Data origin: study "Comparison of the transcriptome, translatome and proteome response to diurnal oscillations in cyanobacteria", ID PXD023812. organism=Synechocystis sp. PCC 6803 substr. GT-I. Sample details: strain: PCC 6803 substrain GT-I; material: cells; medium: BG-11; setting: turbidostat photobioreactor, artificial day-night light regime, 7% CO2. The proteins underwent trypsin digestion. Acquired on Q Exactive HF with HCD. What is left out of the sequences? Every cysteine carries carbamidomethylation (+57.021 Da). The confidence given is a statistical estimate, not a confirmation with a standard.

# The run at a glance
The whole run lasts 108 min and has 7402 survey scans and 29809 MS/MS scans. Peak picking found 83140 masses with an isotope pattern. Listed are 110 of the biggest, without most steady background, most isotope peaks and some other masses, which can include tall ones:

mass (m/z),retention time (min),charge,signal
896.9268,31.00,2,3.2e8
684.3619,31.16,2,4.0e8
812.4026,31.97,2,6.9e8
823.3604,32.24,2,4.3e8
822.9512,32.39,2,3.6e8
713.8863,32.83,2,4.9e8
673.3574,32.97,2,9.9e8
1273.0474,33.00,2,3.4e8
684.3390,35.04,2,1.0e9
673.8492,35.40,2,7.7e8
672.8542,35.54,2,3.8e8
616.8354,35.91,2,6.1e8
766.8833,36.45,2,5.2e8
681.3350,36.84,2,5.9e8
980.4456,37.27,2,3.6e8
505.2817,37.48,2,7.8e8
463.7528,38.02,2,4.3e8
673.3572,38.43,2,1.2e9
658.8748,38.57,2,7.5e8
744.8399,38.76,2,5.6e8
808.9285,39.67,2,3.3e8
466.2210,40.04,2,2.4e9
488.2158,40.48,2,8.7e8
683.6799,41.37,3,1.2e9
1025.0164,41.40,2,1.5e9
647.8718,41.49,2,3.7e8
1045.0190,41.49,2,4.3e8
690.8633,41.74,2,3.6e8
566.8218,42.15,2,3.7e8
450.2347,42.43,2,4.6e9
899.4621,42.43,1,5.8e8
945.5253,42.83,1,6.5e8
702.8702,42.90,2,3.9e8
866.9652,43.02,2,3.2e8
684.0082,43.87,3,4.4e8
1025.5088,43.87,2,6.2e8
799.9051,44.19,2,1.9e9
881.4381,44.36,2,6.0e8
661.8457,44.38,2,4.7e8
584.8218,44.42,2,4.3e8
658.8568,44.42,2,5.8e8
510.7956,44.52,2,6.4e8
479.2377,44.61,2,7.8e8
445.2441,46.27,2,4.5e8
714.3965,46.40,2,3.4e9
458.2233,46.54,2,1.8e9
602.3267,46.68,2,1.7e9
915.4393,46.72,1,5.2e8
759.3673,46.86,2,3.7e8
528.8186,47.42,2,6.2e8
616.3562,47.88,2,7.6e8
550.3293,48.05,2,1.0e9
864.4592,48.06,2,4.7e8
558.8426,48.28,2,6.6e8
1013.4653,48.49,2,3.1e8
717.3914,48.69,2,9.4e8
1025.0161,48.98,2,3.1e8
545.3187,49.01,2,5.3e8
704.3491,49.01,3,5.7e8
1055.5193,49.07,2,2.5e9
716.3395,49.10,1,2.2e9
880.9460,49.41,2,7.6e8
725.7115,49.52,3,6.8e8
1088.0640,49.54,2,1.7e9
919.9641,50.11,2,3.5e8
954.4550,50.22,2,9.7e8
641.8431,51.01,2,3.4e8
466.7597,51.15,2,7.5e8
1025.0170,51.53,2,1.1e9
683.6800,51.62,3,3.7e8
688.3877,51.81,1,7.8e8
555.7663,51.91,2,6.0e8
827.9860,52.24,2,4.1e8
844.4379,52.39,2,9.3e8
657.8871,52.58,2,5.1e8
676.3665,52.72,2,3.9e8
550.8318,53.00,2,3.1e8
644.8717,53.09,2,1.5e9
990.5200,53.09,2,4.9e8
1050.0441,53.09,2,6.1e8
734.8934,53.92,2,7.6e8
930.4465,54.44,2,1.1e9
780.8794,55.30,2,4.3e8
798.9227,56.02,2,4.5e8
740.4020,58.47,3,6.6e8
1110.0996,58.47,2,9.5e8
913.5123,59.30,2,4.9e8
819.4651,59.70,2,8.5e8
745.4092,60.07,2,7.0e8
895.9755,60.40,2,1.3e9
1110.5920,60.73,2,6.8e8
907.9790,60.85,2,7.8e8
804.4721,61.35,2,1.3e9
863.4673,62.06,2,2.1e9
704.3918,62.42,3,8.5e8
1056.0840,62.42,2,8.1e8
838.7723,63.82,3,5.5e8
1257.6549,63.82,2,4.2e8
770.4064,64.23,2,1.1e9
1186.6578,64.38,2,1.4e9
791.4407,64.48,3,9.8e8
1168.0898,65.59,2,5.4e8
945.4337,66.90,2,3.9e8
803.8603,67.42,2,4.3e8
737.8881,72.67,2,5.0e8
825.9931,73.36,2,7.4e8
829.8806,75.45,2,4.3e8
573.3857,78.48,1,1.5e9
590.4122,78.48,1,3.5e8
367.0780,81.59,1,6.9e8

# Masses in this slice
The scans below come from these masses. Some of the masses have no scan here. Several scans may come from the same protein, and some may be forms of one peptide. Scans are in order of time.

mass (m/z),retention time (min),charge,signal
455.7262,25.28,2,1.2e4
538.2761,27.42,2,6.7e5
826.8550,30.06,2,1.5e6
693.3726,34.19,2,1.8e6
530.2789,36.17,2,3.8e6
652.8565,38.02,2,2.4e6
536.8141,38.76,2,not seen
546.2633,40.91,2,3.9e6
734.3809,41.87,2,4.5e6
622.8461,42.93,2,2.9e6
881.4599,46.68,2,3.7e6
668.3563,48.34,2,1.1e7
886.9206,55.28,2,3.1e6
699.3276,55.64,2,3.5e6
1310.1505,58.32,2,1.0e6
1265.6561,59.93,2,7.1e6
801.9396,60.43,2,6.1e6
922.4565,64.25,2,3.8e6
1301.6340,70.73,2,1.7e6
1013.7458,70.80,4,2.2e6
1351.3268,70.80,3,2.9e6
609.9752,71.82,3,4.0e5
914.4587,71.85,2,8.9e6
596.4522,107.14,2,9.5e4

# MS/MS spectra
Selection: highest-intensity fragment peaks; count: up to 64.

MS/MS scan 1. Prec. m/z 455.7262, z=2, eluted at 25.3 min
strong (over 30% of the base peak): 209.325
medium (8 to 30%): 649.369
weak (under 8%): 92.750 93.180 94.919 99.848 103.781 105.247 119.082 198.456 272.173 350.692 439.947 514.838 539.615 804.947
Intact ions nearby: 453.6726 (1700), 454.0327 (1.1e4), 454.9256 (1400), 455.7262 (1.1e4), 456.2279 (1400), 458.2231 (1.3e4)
Peak labels:
272.173,y2+
649.369,y5+
Proposed sequence: TCTYIPR (prob. 50%)
From: Slr0442 protein (slr0442, P74375), if the peptide is right

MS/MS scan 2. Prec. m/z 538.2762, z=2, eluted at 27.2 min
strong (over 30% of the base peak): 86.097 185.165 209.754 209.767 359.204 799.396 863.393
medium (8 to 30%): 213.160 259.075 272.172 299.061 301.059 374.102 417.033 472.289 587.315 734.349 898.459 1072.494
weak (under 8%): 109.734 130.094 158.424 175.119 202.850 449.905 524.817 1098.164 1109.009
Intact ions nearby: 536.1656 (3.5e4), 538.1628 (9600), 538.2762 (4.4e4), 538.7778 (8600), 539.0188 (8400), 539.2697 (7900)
Peak labels:
175.119,y1+
359.204,y3+
472.289,y4+
587.315,y5+
734.349,y6+
863.393,y7+
213.160,b2+
799.396,y7-CH4SO+
898.459,y8-CH4SO+
185.165,a2+
86.097,immonium L/I
Proposed sequence: IVEM[+15.9949]DIPSR (prob. 99%)
From: Long-chain acyl-[acyl-carrier-protein] reductase (sll0209, Q55687)

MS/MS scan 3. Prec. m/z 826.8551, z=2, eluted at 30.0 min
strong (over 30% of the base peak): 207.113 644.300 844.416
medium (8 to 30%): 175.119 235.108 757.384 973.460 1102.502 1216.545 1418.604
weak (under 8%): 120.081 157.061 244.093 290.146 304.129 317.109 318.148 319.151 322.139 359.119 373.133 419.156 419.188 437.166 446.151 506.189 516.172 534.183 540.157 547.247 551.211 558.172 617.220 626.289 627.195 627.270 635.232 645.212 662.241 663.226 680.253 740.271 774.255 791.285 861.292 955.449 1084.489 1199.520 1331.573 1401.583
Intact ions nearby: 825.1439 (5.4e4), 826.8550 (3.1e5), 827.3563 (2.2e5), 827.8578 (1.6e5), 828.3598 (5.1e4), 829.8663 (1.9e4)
Peak labels:
175.119,y1+
290.146,y2+
419.188,y3+
547.247,y4+
644.300,y5+
757.384,y6+
844.416,y7+
973.460,y8+
1102.502,y9+
1216.545,y10+
1331.573,y11+
1418.604,y12+
235.108,b2+
322.139,b3+
437.166,b4+
551.211,b5+
680.253,b6+
626.289,y5-H2O+
627.270,y5-NH3+
955.449,y8-H2O+
1084.489,y9-H2O+
1199.520,y10-NH3+
1401.583,y12-NH3+
304.129,b3-H2O+
419.156,b4-H2O+
534.183,b5-NH3+
662.241,b6-H2O+
663.226,b6-NH3+
791.285,b7-H2O+
207.113,a2+
244.093,internal NE
317.109,internal SDN
359.119,internal DNE
373.133,internal NEE
446.151,internal SDNE
120.081,immonium F
Proposed sequence: SFSDNEESLPQEDR (prob. 99%)
From: Sll1399 protein (sll1399, P72617)

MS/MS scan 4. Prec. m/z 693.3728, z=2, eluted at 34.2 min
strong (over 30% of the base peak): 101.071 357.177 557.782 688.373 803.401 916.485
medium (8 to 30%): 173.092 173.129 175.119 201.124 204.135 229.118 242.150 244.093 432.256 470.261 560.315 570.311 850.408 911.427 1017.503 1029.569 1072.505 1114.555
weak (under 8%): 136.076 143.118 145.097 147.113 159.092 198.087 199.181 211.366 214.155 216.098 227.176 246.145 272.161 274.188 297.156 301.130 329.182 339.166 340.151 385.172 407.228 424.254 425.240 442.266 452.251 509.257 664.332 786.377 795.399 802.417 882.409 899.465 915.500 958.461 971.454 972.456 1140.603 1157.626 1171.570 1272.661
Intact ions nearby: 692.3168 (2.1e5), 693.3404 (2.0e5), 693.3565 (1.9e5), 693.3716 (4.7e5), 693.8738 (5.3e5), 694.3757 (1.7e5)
Peak labels:
147.113,y1+
204.135,y2+
916.485,y8+
1029.569,y9+
1272.661,y11+
357.177,b3+
470.261,b4+
899.465,y8-NH3+
339.166,b3-H2O+
340.151,b3-NH3+
452.251,b4-H2O+
329.182,a3+
442.266,a4+
101.071,immonium Q
Proposed sequence: LENLQEELGRGK (prob. 90%)
From: Long-chain acyl-[acyl-carrier-protein] reductase (sll0209, Q55687)

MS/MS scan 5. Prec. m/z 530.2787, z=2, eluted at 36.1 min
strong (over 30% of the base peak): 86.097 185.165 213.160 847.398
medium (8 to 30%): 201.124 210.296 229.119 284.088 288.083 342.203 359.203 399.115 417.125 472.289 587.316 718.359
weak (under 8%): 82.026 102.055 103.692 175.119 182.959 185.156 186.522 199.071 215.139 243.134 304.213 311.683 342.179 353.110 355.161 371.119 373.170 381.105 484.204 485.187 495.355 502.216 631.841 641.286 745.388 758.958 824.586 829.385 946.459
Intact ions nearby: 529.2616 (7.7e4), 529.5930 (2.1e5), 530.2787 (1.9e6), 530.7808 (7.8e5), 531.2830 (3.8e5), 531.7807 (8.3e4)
Compared with scan 2, this peptide measures about 16.00 Da lighter. Recurring here: scan 2's b2+, y1+, y3+, y4+ and y5+. Shifted by that mass: that scan's y6+ to 718.359, y7+ to 847.398.
Peak labels:
175.119,y1+
359.203,y3+
472.289,y4+
587.316,y5+
718.359,y6+
847.398,y7+
946.459,y8+
213.160,b2+
342.203,b3+
342.179,y3-NH3+
829.385,y7-H2O+
185.165,a2+
201.124,internal VE-CO
229.119,internal VE
86.097,immonium L/I
102.055,immonium E
Proposed sequence: IVEMDIPSR (prob. 99%)
From: Long-chain acyl-[acyl-carrier-protein] reductase (sll0209, Q55687)

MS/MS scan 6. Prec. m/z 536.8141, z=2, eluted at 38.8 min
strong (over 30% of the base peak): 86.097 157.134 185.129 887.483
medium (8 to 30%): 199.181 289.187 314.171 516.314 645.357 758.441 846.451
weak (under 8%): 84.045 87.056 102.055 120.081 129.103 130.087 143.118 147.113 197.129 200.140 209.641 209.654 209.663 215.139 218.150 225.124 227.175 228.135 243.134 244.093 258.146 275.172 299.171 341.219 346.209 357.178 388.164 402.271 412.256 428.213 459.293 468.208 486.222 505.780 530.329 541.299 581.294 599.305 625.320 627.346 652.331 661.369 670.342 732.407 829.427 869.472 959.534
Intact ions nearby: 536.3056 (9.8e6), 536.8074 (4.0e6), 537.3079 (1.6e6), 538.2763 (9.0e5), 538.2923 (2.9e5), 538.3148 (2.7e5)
Peak labels:
147.113,y1+
275.172,y2+
346.209,y3+
459.293,y4+
530.329,y5+
661.369,y6+
732.407,y7+
846.451,y8+
959.534,y9+
227.175,b2+
341.219,b3+
412.256,b4+
129.103,y1-H2O+
130.087,y1-NH3+
258.146,y2-NH3+
829.427,y8-NH3+
199.181,a2+
299.171,internal LNA
388.164,internal NAMA
84.045,immonium Q-NH3
86.097,immonium L/I
87.056,immonium N
Proposed sequence: ILNAMALAQK (prob. 99%)
From: Long-chain acyl-[acyl-carrier-protein] reductase (sll0209, Q55687)

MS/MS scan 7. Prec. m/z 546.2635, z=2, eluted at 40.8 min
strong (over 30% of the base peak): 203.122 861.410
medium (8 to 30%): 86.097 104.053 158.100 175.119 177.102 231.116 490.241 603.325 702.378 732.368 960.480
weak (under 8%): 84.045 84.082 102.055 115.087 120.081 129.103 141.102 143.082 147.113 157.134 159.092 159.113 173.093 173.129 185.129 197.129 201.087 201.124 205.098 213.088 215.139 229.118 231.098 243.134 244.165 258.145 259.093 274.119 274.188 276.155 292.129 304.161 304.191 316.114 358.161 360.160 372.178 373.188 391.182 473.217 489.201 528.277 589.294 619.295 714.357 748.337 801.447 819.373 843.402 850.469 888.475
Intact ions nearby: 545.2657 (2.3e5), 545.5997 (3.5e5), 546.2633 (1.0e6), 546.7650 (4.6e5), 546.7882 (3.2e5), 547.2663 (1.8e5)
Peak labels:
175.119,y1+
304.161,y2+
490.241,y3+
603.325,y4+
732.368,y5+
861.410,y6+
960.480,y7+
231.116,b2+
360.160,b3+
489.201,b4+
473.217,y3-NH3+
714.357,y5-H2O+
843.402,y6-H2O+
203.122,a2+
201.124,internal VE-CO
215.139,internal EL-CO
229.118,internal VE
231.098,internal EE-CO
243.134,internal EL
259.093,internal EE
358.161,internal VEE
372.178,internal EEL
84.045,immonium E-H2O
86.097,immonium L/I
102.055,immonium E
104.053,immonium M
159.092,immonium W
Proposed sequence: MVEELWER (prob. 99%)
From: Phosphoenolpyruvate carboxylase (ppc, P74299)
Likely also present: GFSVIADEVR/2 at m/z 546.79, with b2+ 205.098, y2+ 274.188, b3+ 292.129, y5+ 589.294, y6+ 702.378, y7+ 801.447, y8+ 888.475

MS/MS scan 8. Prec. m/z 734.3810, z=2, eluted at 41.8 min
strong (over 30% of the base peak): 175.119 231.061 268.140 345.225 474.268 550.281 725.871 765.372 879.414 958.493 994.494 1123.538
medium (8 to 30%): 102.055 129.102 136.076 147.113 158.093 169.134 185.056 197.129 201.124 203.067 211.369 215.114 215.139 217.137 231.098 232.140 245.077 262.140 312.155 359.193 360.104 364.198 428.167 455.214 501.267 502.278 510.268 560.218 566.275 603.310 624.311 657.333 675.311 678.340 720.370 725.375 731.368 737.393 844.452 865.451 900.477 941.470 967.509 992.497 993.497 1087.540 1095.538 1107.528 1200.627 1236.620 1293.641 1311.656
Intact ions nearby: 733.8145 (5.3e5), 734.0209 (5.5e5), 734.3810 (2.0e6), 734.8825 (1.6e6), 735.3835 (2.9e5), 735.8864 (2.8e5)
Peak labels:
175.119,y1+
232.140,y2+
345.225,y3+
474.268,y4+
603.310,y5+
731.368,y6+
844.452,y7+
958.493,y8+
1087.540,y9+
1200.627,y10+
268.140,b2+
510.268,b4+
624.311,b5+
737.393,b6+
865.451,b7+
994.494,b8+
1123.538,b9+
1236.620,b10+
1293.641,b11+
158.093,y1-NH3+
215.114,y2-NH3+
941.470,y8-NH3+
364.198,b3-NH3+
720.370,b6-NH3+
1095.538,a9+
725.375,p-H2O++
725.871,p-NH3++
102.055,immonium E
Proposed sequence: [-17.0265]-QRLENLQEELGR (prob. 99%)
From: Long-chain acyl-[acyl-carrier-protein] reductase (sll0209, Q55687)

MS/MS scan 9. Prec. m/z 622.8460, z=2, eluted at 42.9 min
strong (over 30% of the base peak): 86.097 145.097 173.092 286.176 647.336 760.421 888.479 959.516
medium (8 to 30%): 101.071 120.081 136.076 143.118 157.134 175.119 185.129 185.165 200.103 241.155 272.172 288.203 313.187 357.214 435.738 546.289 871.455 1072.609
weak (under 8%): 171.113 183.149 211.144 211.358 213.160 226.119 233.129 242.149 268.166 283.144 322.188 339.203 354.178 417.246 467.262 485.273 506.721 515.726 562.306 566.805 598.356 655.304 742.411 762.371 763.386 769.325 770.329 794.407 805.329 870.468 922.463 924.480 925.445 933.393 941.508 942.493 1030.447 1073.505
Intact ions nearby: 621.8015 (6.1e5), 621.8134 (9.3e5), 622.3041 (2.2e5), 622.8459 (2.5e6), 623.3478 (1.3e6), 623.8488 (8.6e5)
Peak labels:
175.119,y1+
288.203,y2+
417.246,y3+
546.289,y4+
647.336,y5+
760.421,y6+
888.479,y7+
959.516,y8+
1072.609,y9+
173.092,b2+
286.176,b3+
357.214,b4+
485.273,b5+
598.356,b6+
742.411,y6-H2O+
870.468,y7-H2O+
871.455,y7-NH3+
435.738,y7-H2O++
941.508,y8-H2O+
942.493,y8-NH3+
268.166,b3-H2O+
339.203,b4-H2O+
467.262,b5-H2O+
145.097,a2+
157.134,internal AI-CO
185.129,internal AI
200.103,internal AQ
242.149,internal QL
313.187,internal IAQ
86.097,immonium L/I
101.071,immonium Q
Proposed sequence: TAIAQLTEEIR (prob. 99%)
From: Phosphoenolpyruvate carboxylase (ppc, P74299)

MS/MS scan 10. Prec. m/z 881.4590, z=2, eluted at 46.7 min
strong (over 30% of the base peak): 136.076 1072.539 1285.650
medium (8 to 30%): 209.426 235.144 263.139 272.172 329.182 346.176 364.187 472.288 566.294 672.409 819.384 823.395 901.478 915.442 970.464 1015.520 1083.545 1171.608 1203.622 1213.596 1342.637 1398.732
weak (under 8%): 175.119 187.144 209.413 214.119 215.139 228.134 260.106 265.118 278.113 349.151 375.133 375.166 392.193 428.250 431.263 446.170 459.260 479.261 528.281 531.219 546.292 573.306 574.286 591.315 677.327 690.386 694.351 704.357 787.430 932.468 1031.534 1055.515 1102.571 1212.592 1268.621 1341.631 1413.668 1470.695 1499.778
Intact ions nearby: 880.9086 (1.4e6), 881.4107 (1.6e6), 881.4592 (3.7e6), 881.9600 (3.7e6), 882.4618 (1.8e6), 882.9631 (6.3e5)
Peak labels:
175.119,y1+
272.172,y2+
472.288,y4+
672.409,y6+
787.430,y7+
901.478,y8+
1015.520,y9+
1072.539,y10+
1171.608,y11+
1285.650,y12+
1398.732,y13+
1499.778,y14+
263.139,b2+
364.187,b3+
591.315,b5+
690.386,b6+
1055.515,y10-NH3+
1268.621,y12-NH3+
346.176,b3-H2O+
459.260,b4-H2O+
573.306,b5-H2O+
574.286,b5-NH3+
235.144,a2+
187.144,internal TL-CO
214.119,internal NV
215.139,internal TL
228.134,internal LN
265.118,internal YT
329.182,internal TLN
428.250,internal TLNV
136.076,immonium Y
Proposed sequence: VYTLNVGNNDSISLPR (prob. 99%)
From: Slr0442 protein (slr0442, P74375)
Likely also present: AGYGAEEIFEQSGFQK/2 at m/z 880.91, with b4+ 349.151, y4+ 479.261, y5+ 566.294, y6+ 694.351, y7+ 823.395, y8+ 970.464, y9+ 1083.545, y10+ 1212.592, y11+ 1341.631

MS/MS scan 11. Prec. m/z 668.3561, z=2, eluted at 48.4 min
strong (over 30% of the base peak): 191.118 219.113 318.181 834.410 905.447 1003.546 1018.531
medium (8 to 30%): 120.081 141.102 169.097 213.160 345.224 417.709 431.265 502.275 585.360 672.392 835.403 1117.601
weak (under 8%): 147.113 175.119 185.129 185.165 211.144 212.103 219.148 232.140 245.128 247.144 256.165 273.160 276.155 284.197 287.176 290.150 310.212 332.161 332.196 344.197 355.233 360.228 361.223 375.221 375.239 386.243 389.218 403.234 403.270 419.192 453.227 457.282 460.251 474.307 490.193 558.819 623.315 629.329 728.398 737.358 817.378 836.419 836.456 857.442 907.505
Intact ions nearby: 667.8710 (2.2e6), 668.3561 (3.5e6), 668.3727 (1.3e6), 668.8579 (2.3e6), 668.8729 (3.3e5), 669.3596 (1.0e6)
Peak labels:
175.119,y1+
232.140,y2+
345.224,y3+
460.251,y4+
623.315,y5+
737.358,y6+
834.410,y7+
417.709,y7++
905.447,y8+
453.227,y8++
1018.531,y9+
1117.601,y10+
219.113,b2+
318.181,b3+
431.265,b4+
817.378,y7-NH3+
191.118,a2+
403.270,a4+
141.102,internal AP-CO
169.097,internal AP
185.129,internal LA
185.165,internal VL-CO
212.103,internal PN
213.160,internal VL
219.148,internal FV-CO
247.144,internal FV
284.197,internal VLA
360.228,internal FVL
490.193,internal PNYD
120.081,immonium F
Proposed sequence: AFVLAPNYDIGR (prob. 99%)
From: Slr0442 protein (slr0442, P74375)
Likely also present: AFLPAYSPIVEK/2 at m/z 667.87, with y1+ 147.113, y2+ 276.155, b3+ 332.196, y3+ 375.221, y5+ 585.360, y6+ 672.392, y9+ 1003.546

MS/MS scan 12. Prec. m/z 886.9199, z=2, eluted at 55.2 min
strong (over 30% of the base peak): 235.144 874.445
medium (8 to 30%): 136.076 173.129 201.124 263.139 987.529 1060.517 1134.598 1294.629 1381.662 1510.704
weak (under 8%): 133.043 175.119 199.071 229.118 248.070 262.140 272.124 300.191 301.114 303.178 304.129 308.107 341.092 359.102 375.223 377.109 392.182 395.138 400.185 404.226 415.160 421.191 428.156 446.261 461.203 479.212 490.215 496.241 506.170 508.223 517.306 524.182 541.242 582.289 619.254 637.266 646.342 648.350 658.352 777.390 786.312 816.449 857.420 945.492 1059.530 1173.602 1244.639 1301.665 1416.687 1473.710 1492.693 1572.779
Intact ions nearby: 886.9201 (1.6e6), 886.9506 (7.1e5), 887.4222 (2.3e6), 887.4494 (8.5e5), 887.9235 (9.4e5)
Peak labels:
175.119,y1+
303.178,y2+
404.226,y3+
517.306,y4+
648.350,y5+
777.390,y6+
874.445,y7+
987.529,y8+
1134.598,y9+
1294.629,y10+
1381.662,y11+
1510.704,y12+
263.139,b2+
392.182,b3+
479.212,b4+
786.312,b6+
857.420,y7-NH3+
1492.693,y12-H2O+
461.203,b4-H2O+
235.144,a2+
201.124,internal VE-CO
229.118,internal VE
248.070,internal SC
308.107,internal CF
395.138,internal SCF
421.191,internal CFL
508.223,internal SCFL
524.182,internal ESCF
133.043,immonium C(cam)
136.076,immonium Y
Proposed sequence: YVESCFLPEMLTQR (prob. 99%)
From: Long-chain acyl-[acyl-carrier-protein] reductase (sll0209, Q55687)

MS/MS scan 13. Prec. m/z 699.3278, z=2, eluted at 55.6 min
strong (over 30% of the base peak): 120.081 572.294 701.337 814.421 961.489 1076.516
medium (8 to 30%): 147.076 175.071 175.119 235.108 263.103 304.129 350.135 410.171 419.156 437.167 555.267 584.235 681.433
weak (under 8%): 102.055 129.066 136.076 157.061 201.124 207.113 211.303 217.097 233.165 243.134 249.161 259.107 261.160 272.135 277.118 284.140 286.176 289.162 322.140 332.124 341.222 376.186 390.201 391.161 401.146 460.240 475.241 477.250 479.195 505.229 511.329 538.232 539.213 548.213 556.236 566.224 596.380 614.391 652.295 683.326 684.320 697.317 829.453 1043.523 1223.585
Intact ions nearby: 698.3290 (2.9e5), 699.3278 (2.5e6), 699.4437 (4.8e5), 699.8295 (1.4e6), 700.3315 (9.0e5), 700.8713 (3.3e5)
Peak labels:
175.119,y1+
289.162,y2+
475.241,y3+
572.294,y4+
701.337,y5+
814.421,y6+
961.489,y7+
1076.516,y8+
1223.585,y9+
175.071,b2+
322.140,b3+
437.167,b4+
584.235,b5+
697.317,b6+
272.135,y2-NH3+
555.267,y4-NH3+
683.326,y5-H2O+
157.061,b2-H2O+
304.129,b3-H2O+
419.156,b4-H2O+
566.224,b5-H2O+
147.076,a2+
207.113,internal SF-CO
217.097,internal SF-H2O
233.165,internal FI-CO
235.108,internal SF
243.134,internal IE
261.160,internal FI
263.103,internal FD
284.140,internal PW
332.124,internal SFD-H2O
350.135,internal SFD
376.186,internal DFI
390.201,internal FIE
410.171,internal FDF
505.229,internal DFIE
102.055,immonium E
120.081,immonium F
Proposed sequence: SSFDFIEPWNR (prob. 99%)
From: Phosphoenolpyruvate carboxylase (ppc, P74299)

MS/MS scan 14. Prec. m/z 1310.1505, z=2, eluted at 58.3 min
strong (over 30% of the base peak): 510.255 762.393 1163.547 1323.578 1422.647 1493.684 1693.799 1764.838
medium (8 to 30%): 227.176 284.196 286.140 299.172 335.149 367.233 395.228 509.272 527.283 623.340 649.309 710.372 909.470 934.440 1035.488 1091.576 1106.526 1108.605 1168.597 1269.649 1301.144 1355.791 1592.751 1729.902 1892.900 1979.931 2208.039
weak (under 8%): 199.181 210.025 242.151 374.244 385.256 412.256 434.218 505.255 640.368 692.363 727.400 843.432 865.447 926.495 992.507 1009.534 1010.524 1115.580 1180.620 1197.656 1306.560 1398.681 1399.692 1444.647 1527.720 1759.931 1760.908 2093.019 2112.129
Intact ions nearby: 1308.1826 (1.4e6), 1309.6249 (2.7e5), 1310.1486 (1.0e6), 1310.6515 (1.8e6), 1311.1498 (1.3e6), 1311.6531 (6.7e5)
Peak labels:
335.149,y2+
434.218,y3+
505.255,y4+
649.309,y6+
762.393,y7+
934.440,y9+
1035.488,y10+
1106.526,y11+
1163.547,y12+
1323.578,y13+
1422.647,y14+
1493.684,y15+
1592.751,y16+
1693.799,y17+
1764.838,y18+
1892.900,y19+
1979.931,y20+
2093.019,y21+
2208.039,y22+
242.151,b2+
299.172,b3+
412.256,b4+
527.283,b5+
640.368,b6+
727.400,b7+
926.495,b9+
1197.656,b12+
1306.560,y13-NH3+
395.228,b4-NH3+
509.272,b5-H2O+
510.255,b5-NH3+
623.340,b6-NH3+
710.372,b7-NH3+
909.470,b9-NH3+
1009.534,b10-H2O+
1010.524,b10-NH3+
1108.605,b11-H2O+
1180.620,b12-NH3+
1301.144,p-H2O++
284.196,internal LGI
286.140,internal GID
Proposed sequence: QLGIDLSQATVAVCGATGDIGSAVCR (prob. 99%)
From: Long-chain acyl-[acyl-carrier-protein] reductase (sll0209, Q55687)

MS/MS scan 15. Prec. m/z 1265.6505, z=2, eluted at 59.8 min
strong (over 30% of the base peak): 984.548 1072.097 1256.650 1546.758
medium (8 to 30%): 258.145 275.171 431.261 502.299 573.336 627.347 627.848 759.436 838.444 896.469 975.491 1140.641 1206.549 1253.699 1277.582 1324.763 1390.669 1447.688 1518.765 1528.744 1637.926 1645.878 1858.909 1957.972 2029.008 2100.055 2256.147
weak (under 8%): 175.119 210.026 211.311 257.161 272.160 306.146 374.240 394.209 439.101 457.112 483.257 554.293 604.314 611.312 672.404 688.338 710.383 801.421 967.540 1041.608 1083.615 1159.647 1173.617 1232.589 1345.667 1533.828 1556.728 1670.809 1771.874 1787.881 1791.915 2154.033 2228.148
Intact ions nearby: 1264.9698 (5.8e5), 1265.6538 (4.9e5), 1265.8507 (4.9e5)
Peak labels:
175.119,y1+
975.491,y9+
1232.589,y12+
1345.667,y13+
710.383,b8-H2O+
1256.650,p-NH3++
Proposed sequence: AITNGSALDVIEIDAASNTGVDNIR isolated at M+1 (prob. 60%); M[+15.9949]RIDLSLLLSDQNLDAGAPTSQR (prob. 5%)
Different peptides fit this precursor.
From: DNA-directed DNA polymerase (dnaX, P73507), if the peptide is right

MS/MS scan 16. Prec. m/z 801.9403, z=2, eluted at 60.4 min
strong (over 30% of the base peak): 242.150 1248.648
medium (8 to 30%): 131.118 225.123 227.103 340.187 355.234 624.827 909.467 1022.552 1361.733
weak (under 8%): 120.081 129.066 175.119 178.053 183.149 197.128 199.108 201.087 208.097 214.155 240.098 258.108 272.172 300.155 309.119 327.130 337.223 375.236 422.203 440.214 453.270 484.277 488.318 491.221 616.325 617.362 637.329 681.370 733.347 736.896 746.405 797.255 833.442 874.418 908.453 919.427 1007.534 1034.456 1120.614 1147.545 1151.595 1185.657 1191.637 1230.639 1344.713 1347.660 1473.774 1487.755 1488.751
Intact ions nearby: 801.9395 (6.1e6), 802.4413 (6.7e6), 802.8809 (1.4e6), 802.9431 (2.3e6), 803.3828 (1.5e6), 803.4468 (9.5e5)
Peak labels:
175.119,y1+
375.236,y3+
488.318,y4+
617.362,y5+
746.405,y6+
909.467,y7+
1022.552,y8+
1151.595,y9+
1248.648,y10+
624.827,y10++
1361.733,y11+
681.370,y11++
242.150,b2+
355.234,b3+
1230.639,y10-H2O+
1344.713,y11-NH3+
225.123,b2-NH3+
337.223,b3-H2O+
214.155,a2+
199.108,internal PE-CO
227.103,internal PE
340.187,internal LPE
453.270,internal LPEI
Proposed sequence: IQLPEIYEELSLR (prob. 99%)
From: Phosphoenolpyruvate carboxylase (ppc, P74299)

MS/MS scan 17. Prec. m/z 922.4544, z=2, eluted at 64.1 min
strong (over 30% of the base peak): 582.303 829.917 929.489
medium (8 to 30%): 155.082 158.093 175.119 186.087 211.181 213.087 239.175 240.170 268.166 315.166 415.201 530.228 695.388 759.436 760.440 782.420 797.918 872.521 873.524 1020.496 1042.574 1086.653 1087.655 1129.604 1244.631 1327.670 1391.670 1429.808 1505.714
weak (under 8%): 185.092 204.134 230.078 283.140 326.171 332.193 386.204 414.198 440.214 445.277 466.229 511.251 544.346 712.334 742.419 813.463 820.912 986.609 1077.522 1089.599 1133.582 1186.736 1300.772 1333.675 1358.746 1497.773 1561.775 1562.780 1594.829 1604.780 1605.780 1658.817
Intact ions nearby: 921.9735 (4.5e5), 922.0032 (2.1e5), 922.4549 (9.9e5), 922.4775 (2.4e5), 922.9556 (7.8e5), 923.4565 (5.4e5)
Peak labels:
175.119,y1+
582.303,y4+
695.388,y5+
782.420,y6+
929.489,y7+
1042.574,y8+
1129.604,y9+
1244.631,y10+
1391.670,y11+
1561.775,y13+
1658.817,y14+
829.917,y14++
186.087,b2+
283.140,b3+
1327.670,y11-CH4SO+
1497.773,y13-CH4SO+
1594.829,y14-CH4SO+
797.918,y14-CH4SO++
820.912,y14-H2O++
158.093,a2+
155.082,internal PG
268.166,internal PGI
415.201,internal PGIM[+15.9949]
530.228,internal PGIM[+15.9949]D
1562.780,y13+ M+1
Proposed sequence: NAPGIM[+15.9949]DSLFSLPFYR (prob. 99%)
From: Phosphoenolpyruvate carboxylase (ppc, P74299)
Likely also present: GGDLAENVTILSQVLQGK/2 at m/z 921.50, with y2+ 204.134, b3+ 230.078, y3+ 332.193, b5+ 414.198, y4+ 445.277, y5+ 544.346, y7+ 759.436, y8+ 872.521, y10+ 1086.653

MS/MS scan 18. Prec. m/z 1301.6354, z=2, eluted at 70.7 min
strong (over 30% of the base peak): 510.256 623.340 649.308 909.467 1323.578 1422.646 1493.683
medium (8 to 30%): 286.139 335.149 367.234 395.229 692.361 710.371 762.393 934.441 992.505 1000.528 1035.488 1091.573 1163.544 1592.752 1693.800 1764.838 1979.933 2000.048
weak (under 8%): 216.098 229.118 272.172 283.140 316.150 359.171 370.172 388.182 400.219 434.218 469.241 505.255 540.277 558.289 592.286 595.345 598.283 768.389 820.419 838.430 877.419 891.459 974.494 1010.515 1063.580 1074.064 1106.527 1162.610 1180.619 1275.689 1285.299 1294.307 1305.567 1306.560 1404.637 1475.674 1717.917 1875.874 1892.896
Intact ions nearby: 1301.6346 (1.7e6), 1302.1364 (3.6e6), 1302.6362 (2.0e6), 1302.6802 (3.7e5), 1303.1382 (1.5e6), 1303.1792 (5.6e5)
Compared with scan 14, the neutral mass is about 17.03 Da lighter. Shared peaks include scan 14's y13+, y14+, y15+, y16+, y17+, y18+, y19+ and y20+. Moved by the same mass: scan 14's b4+ to 395.229, b5+ to 510.256, b6+ to 623.340, b7+ to 710.371, b9+ to 909.467.
Peak labels:
335.149,y2+
434.218,y3+
505.255,y4+
592.286,y5+
649.308,y6+
762.393,y7+
877.419,y8+
934.441,y9+
1035.488,y10+
1106.527,y11+
1163.544,y12+
1323.578,y13+
1422.646,y14+
1493.683,y15+
1592.752,y16+
1693.800,y17+
1764.838,y18+
1892.896,y19+
1979.933,y20+
395.229,b4+
510.256,b5+
623.340,b6+
710.371,b7+
838.430,b8+
909.467,b9+
1010.515,b10+
1180.619,b12+
1305.567,y13-H2O+
1306.560,y13-NH3+
1404.637,y14-H2O+
1475.674,y15-H2O+
1875.874,y19-NH3+
692.361,b7-H2O+
820.419,b8-H2O+
891.459,b9-H2O+
992.505,b10-H2O+
1091.573,b11-H2O+
1162.610,b12-H2O+
367.234,a4+
595.345,a6+
216.098,internal SQ
229.118,internal ID
286.139,internal GID
316.150,internal DLS
388.182,internal SQAT
400.219,internal LSQA
Proposed sequence: [-17.0265]-QLGIDLSQATVAVCGATGDIGSAVCR (prob. 99%)
From: Long-chain acyl-[acyl-carrier-protein] reductase (sll0209, Q55687)

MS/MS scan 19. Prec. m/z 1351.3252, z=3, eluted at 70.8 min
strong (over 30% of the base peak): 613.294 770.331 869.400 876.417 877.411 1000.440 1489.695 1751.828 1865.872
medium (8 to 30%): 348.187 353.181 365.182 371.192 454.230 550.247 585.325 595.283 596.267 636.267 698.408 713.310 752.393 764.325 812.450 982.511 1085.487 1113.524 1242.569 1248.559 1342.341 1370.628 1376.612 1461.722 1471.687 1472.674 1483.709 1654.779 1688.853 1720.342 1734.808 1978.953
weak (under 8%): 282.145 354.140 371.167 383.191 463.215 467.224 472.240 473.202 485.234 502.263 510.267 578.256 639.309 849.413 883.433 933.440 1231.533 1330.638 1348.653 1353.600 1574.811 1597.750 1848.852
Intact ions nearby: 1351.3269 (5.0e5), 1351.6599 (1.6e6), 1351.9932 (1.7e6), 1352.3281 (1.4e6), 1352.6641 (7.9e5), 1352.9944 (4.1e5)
Peak labels:
348.187,y3+
463.215,y4+
550.247,y5+
713.310,y6+
770.331,y7+
869.400,y8+
1000.440,y9+
1113.524,y10+
1242.569,y11+
1370.628,y12+
1483.709,y13+
1597.750,y14+
1654.779,y15+
1751.828,y16+
876.417,y16++
1865.872,y17+
933.440,y17++
1978.953,y18+
1720.342,y31++
371.192,b3+
485.234,b4+
613.294,b5+
1085.487,b9+
1248.559,b10+
1376.612,b11+
1489.695,b12+
1353.600,y12-NH3+
1734.808,y16-NH3+
1848.852,y17-NH3+
353.181,b3-H2O+
467.224,b4-H2O+
595.283,b5-H2O+
596.267,b5-NH3+
1231.533,b10-NH3+
1471.687,b12-H2O+
1472.674,b12-NH3+
371.167,internal QNQ
472.240,internal PTTTA
473.202,internal PPDY
502.263,internal YQIP
510.267,internal PGNLQ
585.325,internal PTTTAL
636.267,internal PPDYY
639.309,internal PGNLQE
764.325,internal PPDYYQ
Proposed sequence: ELQNQPPDYYQIPTTTALLNPGNLQEIMVGYSDSNK (prob. 99%)
From: Phosphoenolpyruvate carboxylase (ppc, P74299)

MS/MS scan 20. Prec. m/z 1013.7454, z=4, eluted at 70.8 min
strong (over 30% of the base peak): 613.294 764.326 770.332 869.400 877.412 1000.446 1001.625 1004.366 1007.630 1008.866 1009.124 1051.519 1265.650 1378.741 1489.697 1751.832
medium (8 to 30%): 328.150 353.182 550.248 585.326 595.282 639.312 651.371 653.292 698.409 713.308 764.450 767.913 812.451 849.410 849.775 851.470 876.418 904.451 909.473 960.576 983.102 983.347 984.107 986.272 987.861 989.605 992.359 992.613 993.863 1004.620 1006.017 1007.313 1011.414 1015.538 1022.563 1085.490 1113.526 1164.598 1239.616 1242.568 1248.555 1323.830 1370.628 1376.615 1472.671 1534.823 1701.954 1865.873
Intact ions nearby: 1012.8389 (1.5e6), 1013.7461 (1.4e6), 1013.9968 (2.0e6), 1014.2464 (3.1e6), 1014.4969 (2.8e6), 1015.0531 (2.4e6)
The same neutral mass as scan 19, in a different charge state and at about the same time. Shared peaks include scan 19's y8+, y9+, y10+, y11+, y12+, y16+, y16++ and y17+.
Peak labels:
550.248,y5+
713.308,y6+
770.332,y7+
869.400,y8+
1000.446,y9+
1113.526,y10+
1242.568,y11+
1370.628,y12+
1751.832,y16+
876.418,y16++
1865.873,y17+
613.294,b5+
1085.490,b9+
1248.555,b10+
1376.615,b11+
1489.697,b12+
353.182,b3-H2O+
595.282,b5-H2O+
1472.671,b12-NH3+
585.326,internal PTTTAL
639.312,internal PGNLQE
764.326,internal PPDYYQ
Proposed sequence: ELQNQPPDYYQIPTTTALLNPGNLQEIMVGYSDSNK (prob. 90%)
From: Phosphoenolpyruvate carboxylase (ppc, P74299)

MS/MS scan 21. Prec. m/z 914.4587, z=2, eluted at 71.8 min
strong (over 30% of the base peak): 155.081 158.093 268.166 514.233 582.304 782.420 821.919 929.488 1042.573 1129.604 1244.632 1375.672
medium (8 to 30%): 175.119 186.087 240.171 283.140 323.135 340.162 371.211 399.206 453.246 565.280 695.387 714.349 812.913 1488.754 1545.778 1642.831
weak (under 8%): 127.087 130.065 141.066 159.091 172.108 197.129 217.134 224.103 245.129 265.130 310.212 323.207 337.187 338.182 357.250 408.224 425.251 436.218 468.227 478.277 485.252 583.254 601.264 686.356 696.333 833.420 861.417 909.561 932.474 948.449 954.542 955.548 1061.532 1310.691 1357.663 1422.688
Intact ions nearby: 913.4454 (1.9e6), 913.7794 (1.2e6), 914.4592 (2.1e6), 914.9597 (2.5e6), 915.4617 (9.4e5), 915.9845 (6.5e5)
Against scan 17, this peptide measures about 15.99 Da lighter. Recurring here: that scan's y1+, y4+, y5+, y6+, y7+, y8+, y9+ and y10+. Shifted by that mass, divided by the ion's charge: that scan's y11+ to 1375.672, y13+ to 1545.778, y14+ to 1642.831, y14++ to 821.919.
Peak labels:
175.119,y1+
338.182,y2+
485.252,y3+
582.304,y4+
695.387,y5+
782.420,y6+
929.488,y7+
1042.573,y8+
1129.604,y9+
1244.632,y10+
1375.672,y11+
1488.754,y12+
1545.778,y13+
1642.831,y14+
821.919,y14++
186.087,b2+
283.140,b3+
340.162,b4+
453.246,b5+
468.227,y3-NH3+
565.280,y4-NH3+
1357.663,y11-H2O+
812.913,y14-H2O++
265.130,b3-H2O+
323.135,b4-NH3+
436.218,b5-NH3+
158.093,a2+
425.251,a5+
127.087,internal PG-CO
155.081,internal PG
217.134,internal PF-CO
245.129,internal PF
268.166,internal PGI
399.206,internal PGIM
514.233,internal PGIMD
601.264,internal PGIMDS
Proposed sequence: NAPGIMDSLFSLPFYR (prob. 99%)
From: Phosphoenolpyruvate carboxylase (ppc, P74299)

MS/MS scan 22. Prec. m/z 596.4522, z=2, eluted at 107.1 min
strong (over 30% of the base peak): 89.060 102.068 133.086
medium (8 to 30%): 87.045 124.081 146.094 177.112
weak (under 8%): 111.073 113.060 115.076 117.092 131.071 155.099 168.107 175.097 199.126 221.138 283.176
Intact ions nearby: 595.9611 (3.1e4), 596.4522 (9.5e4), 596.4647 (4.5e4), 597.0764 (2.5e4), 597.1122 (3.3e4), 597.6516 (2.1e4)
Peak labels: nothing assigned
Proposed sequence: unknown

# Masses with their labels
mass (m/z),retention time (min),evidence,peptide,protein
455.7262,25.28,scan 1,TCTYIPR (only a guess),"Slr0442 protein (P74375), if the peptide is right"
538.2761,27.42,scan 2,IVEM[+15.9949]DIPSR,sll0209
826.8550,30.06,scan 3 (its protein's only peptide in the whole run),SFSDNEESLPQEDR,Sll1399 protein (P72617) (rests on one peptide)
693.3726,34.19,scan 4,LENLQEELGRGK,sll0209
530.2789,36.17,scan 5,IVEMDIPSR,sll0209
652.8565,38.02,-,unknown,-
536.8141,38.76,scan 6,ILNAMALAQK,sll0209
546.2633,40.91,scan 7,MVEELWER,ppc
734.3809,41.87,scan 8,[-17.0265]-QRLENLQEELGR,sll0209
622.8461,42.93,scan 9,TAIAQLTEEIR,ppc
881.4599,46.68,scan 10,VYTLNVGNNDSISLPR,Slr0442 protein (P74375)
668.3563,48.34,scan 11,AFVLAPNYDIGR,Slr0442 protein (P74375)
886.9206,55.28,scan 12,YVESCFLPEMLTQR,sll0209
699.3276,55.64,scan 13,SSFDFIEPWNR,ppc
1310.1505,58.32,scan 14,QLGIDLSQATVAVCGATGDIGSAVCR,sll0209
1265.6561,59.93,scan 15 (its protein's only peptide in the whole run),AITNGSALDVIEIDAASNTGVDNIR isolated at M+1 (uncertain),"dnaX, if the peptide is right (rests on one peptide)"
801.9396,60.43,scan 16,IQLPEIYEELSLR,ppc
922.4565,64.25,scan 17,NAPGIM[+15.9949]DSLFSLPFYR,ppc
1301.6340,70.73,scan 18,[-17.0265]-QLGIDLSQATVAVCGATGDIGSAVCR,sll0209
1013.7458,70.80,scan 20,ELQNQPPDYYQIPTTTALLNPGNLQEIMVGYSDSNK,ppc
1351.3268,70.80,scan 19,ELQNQPPDYYQIPTTTALLNPGNLQEIMVGYSDSNK,ppc
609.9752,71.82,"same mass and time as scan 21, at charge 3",NAPGIMDSLFSLPFYR,ppc
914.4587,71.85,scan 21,NAPGIMDSLFSLPFYR,ppc
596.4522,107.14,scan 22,unknown,-

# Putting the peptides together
- Scans 2, 4, 5, 6, 8, 12, 14 and 18: 6 peptides of Long-chain acyl-[acyl-carrier-protein] reductase (sll0209, Q55687). These scans cover residues 59-72, 81-90, 148-173, 192-205 and 281-289 of its 340 residues.
- Scans 7, 9, 13, 16, 17, 19, 20 and 21: 6 peptides of Phosphoenolpyruvate carboxylase (ppc, P74299). These scans cover residues 35-42, 246-256, 385-397, 618-633, 645-680 and 780-790 of its 1034 residues.
- Scans 10 and 11: 2 peptides of Slr0442 protein (slr0442, P74375). These scans cover residues 321-336 and 421-432 of its 611 residues. Scan 1 may belong here too.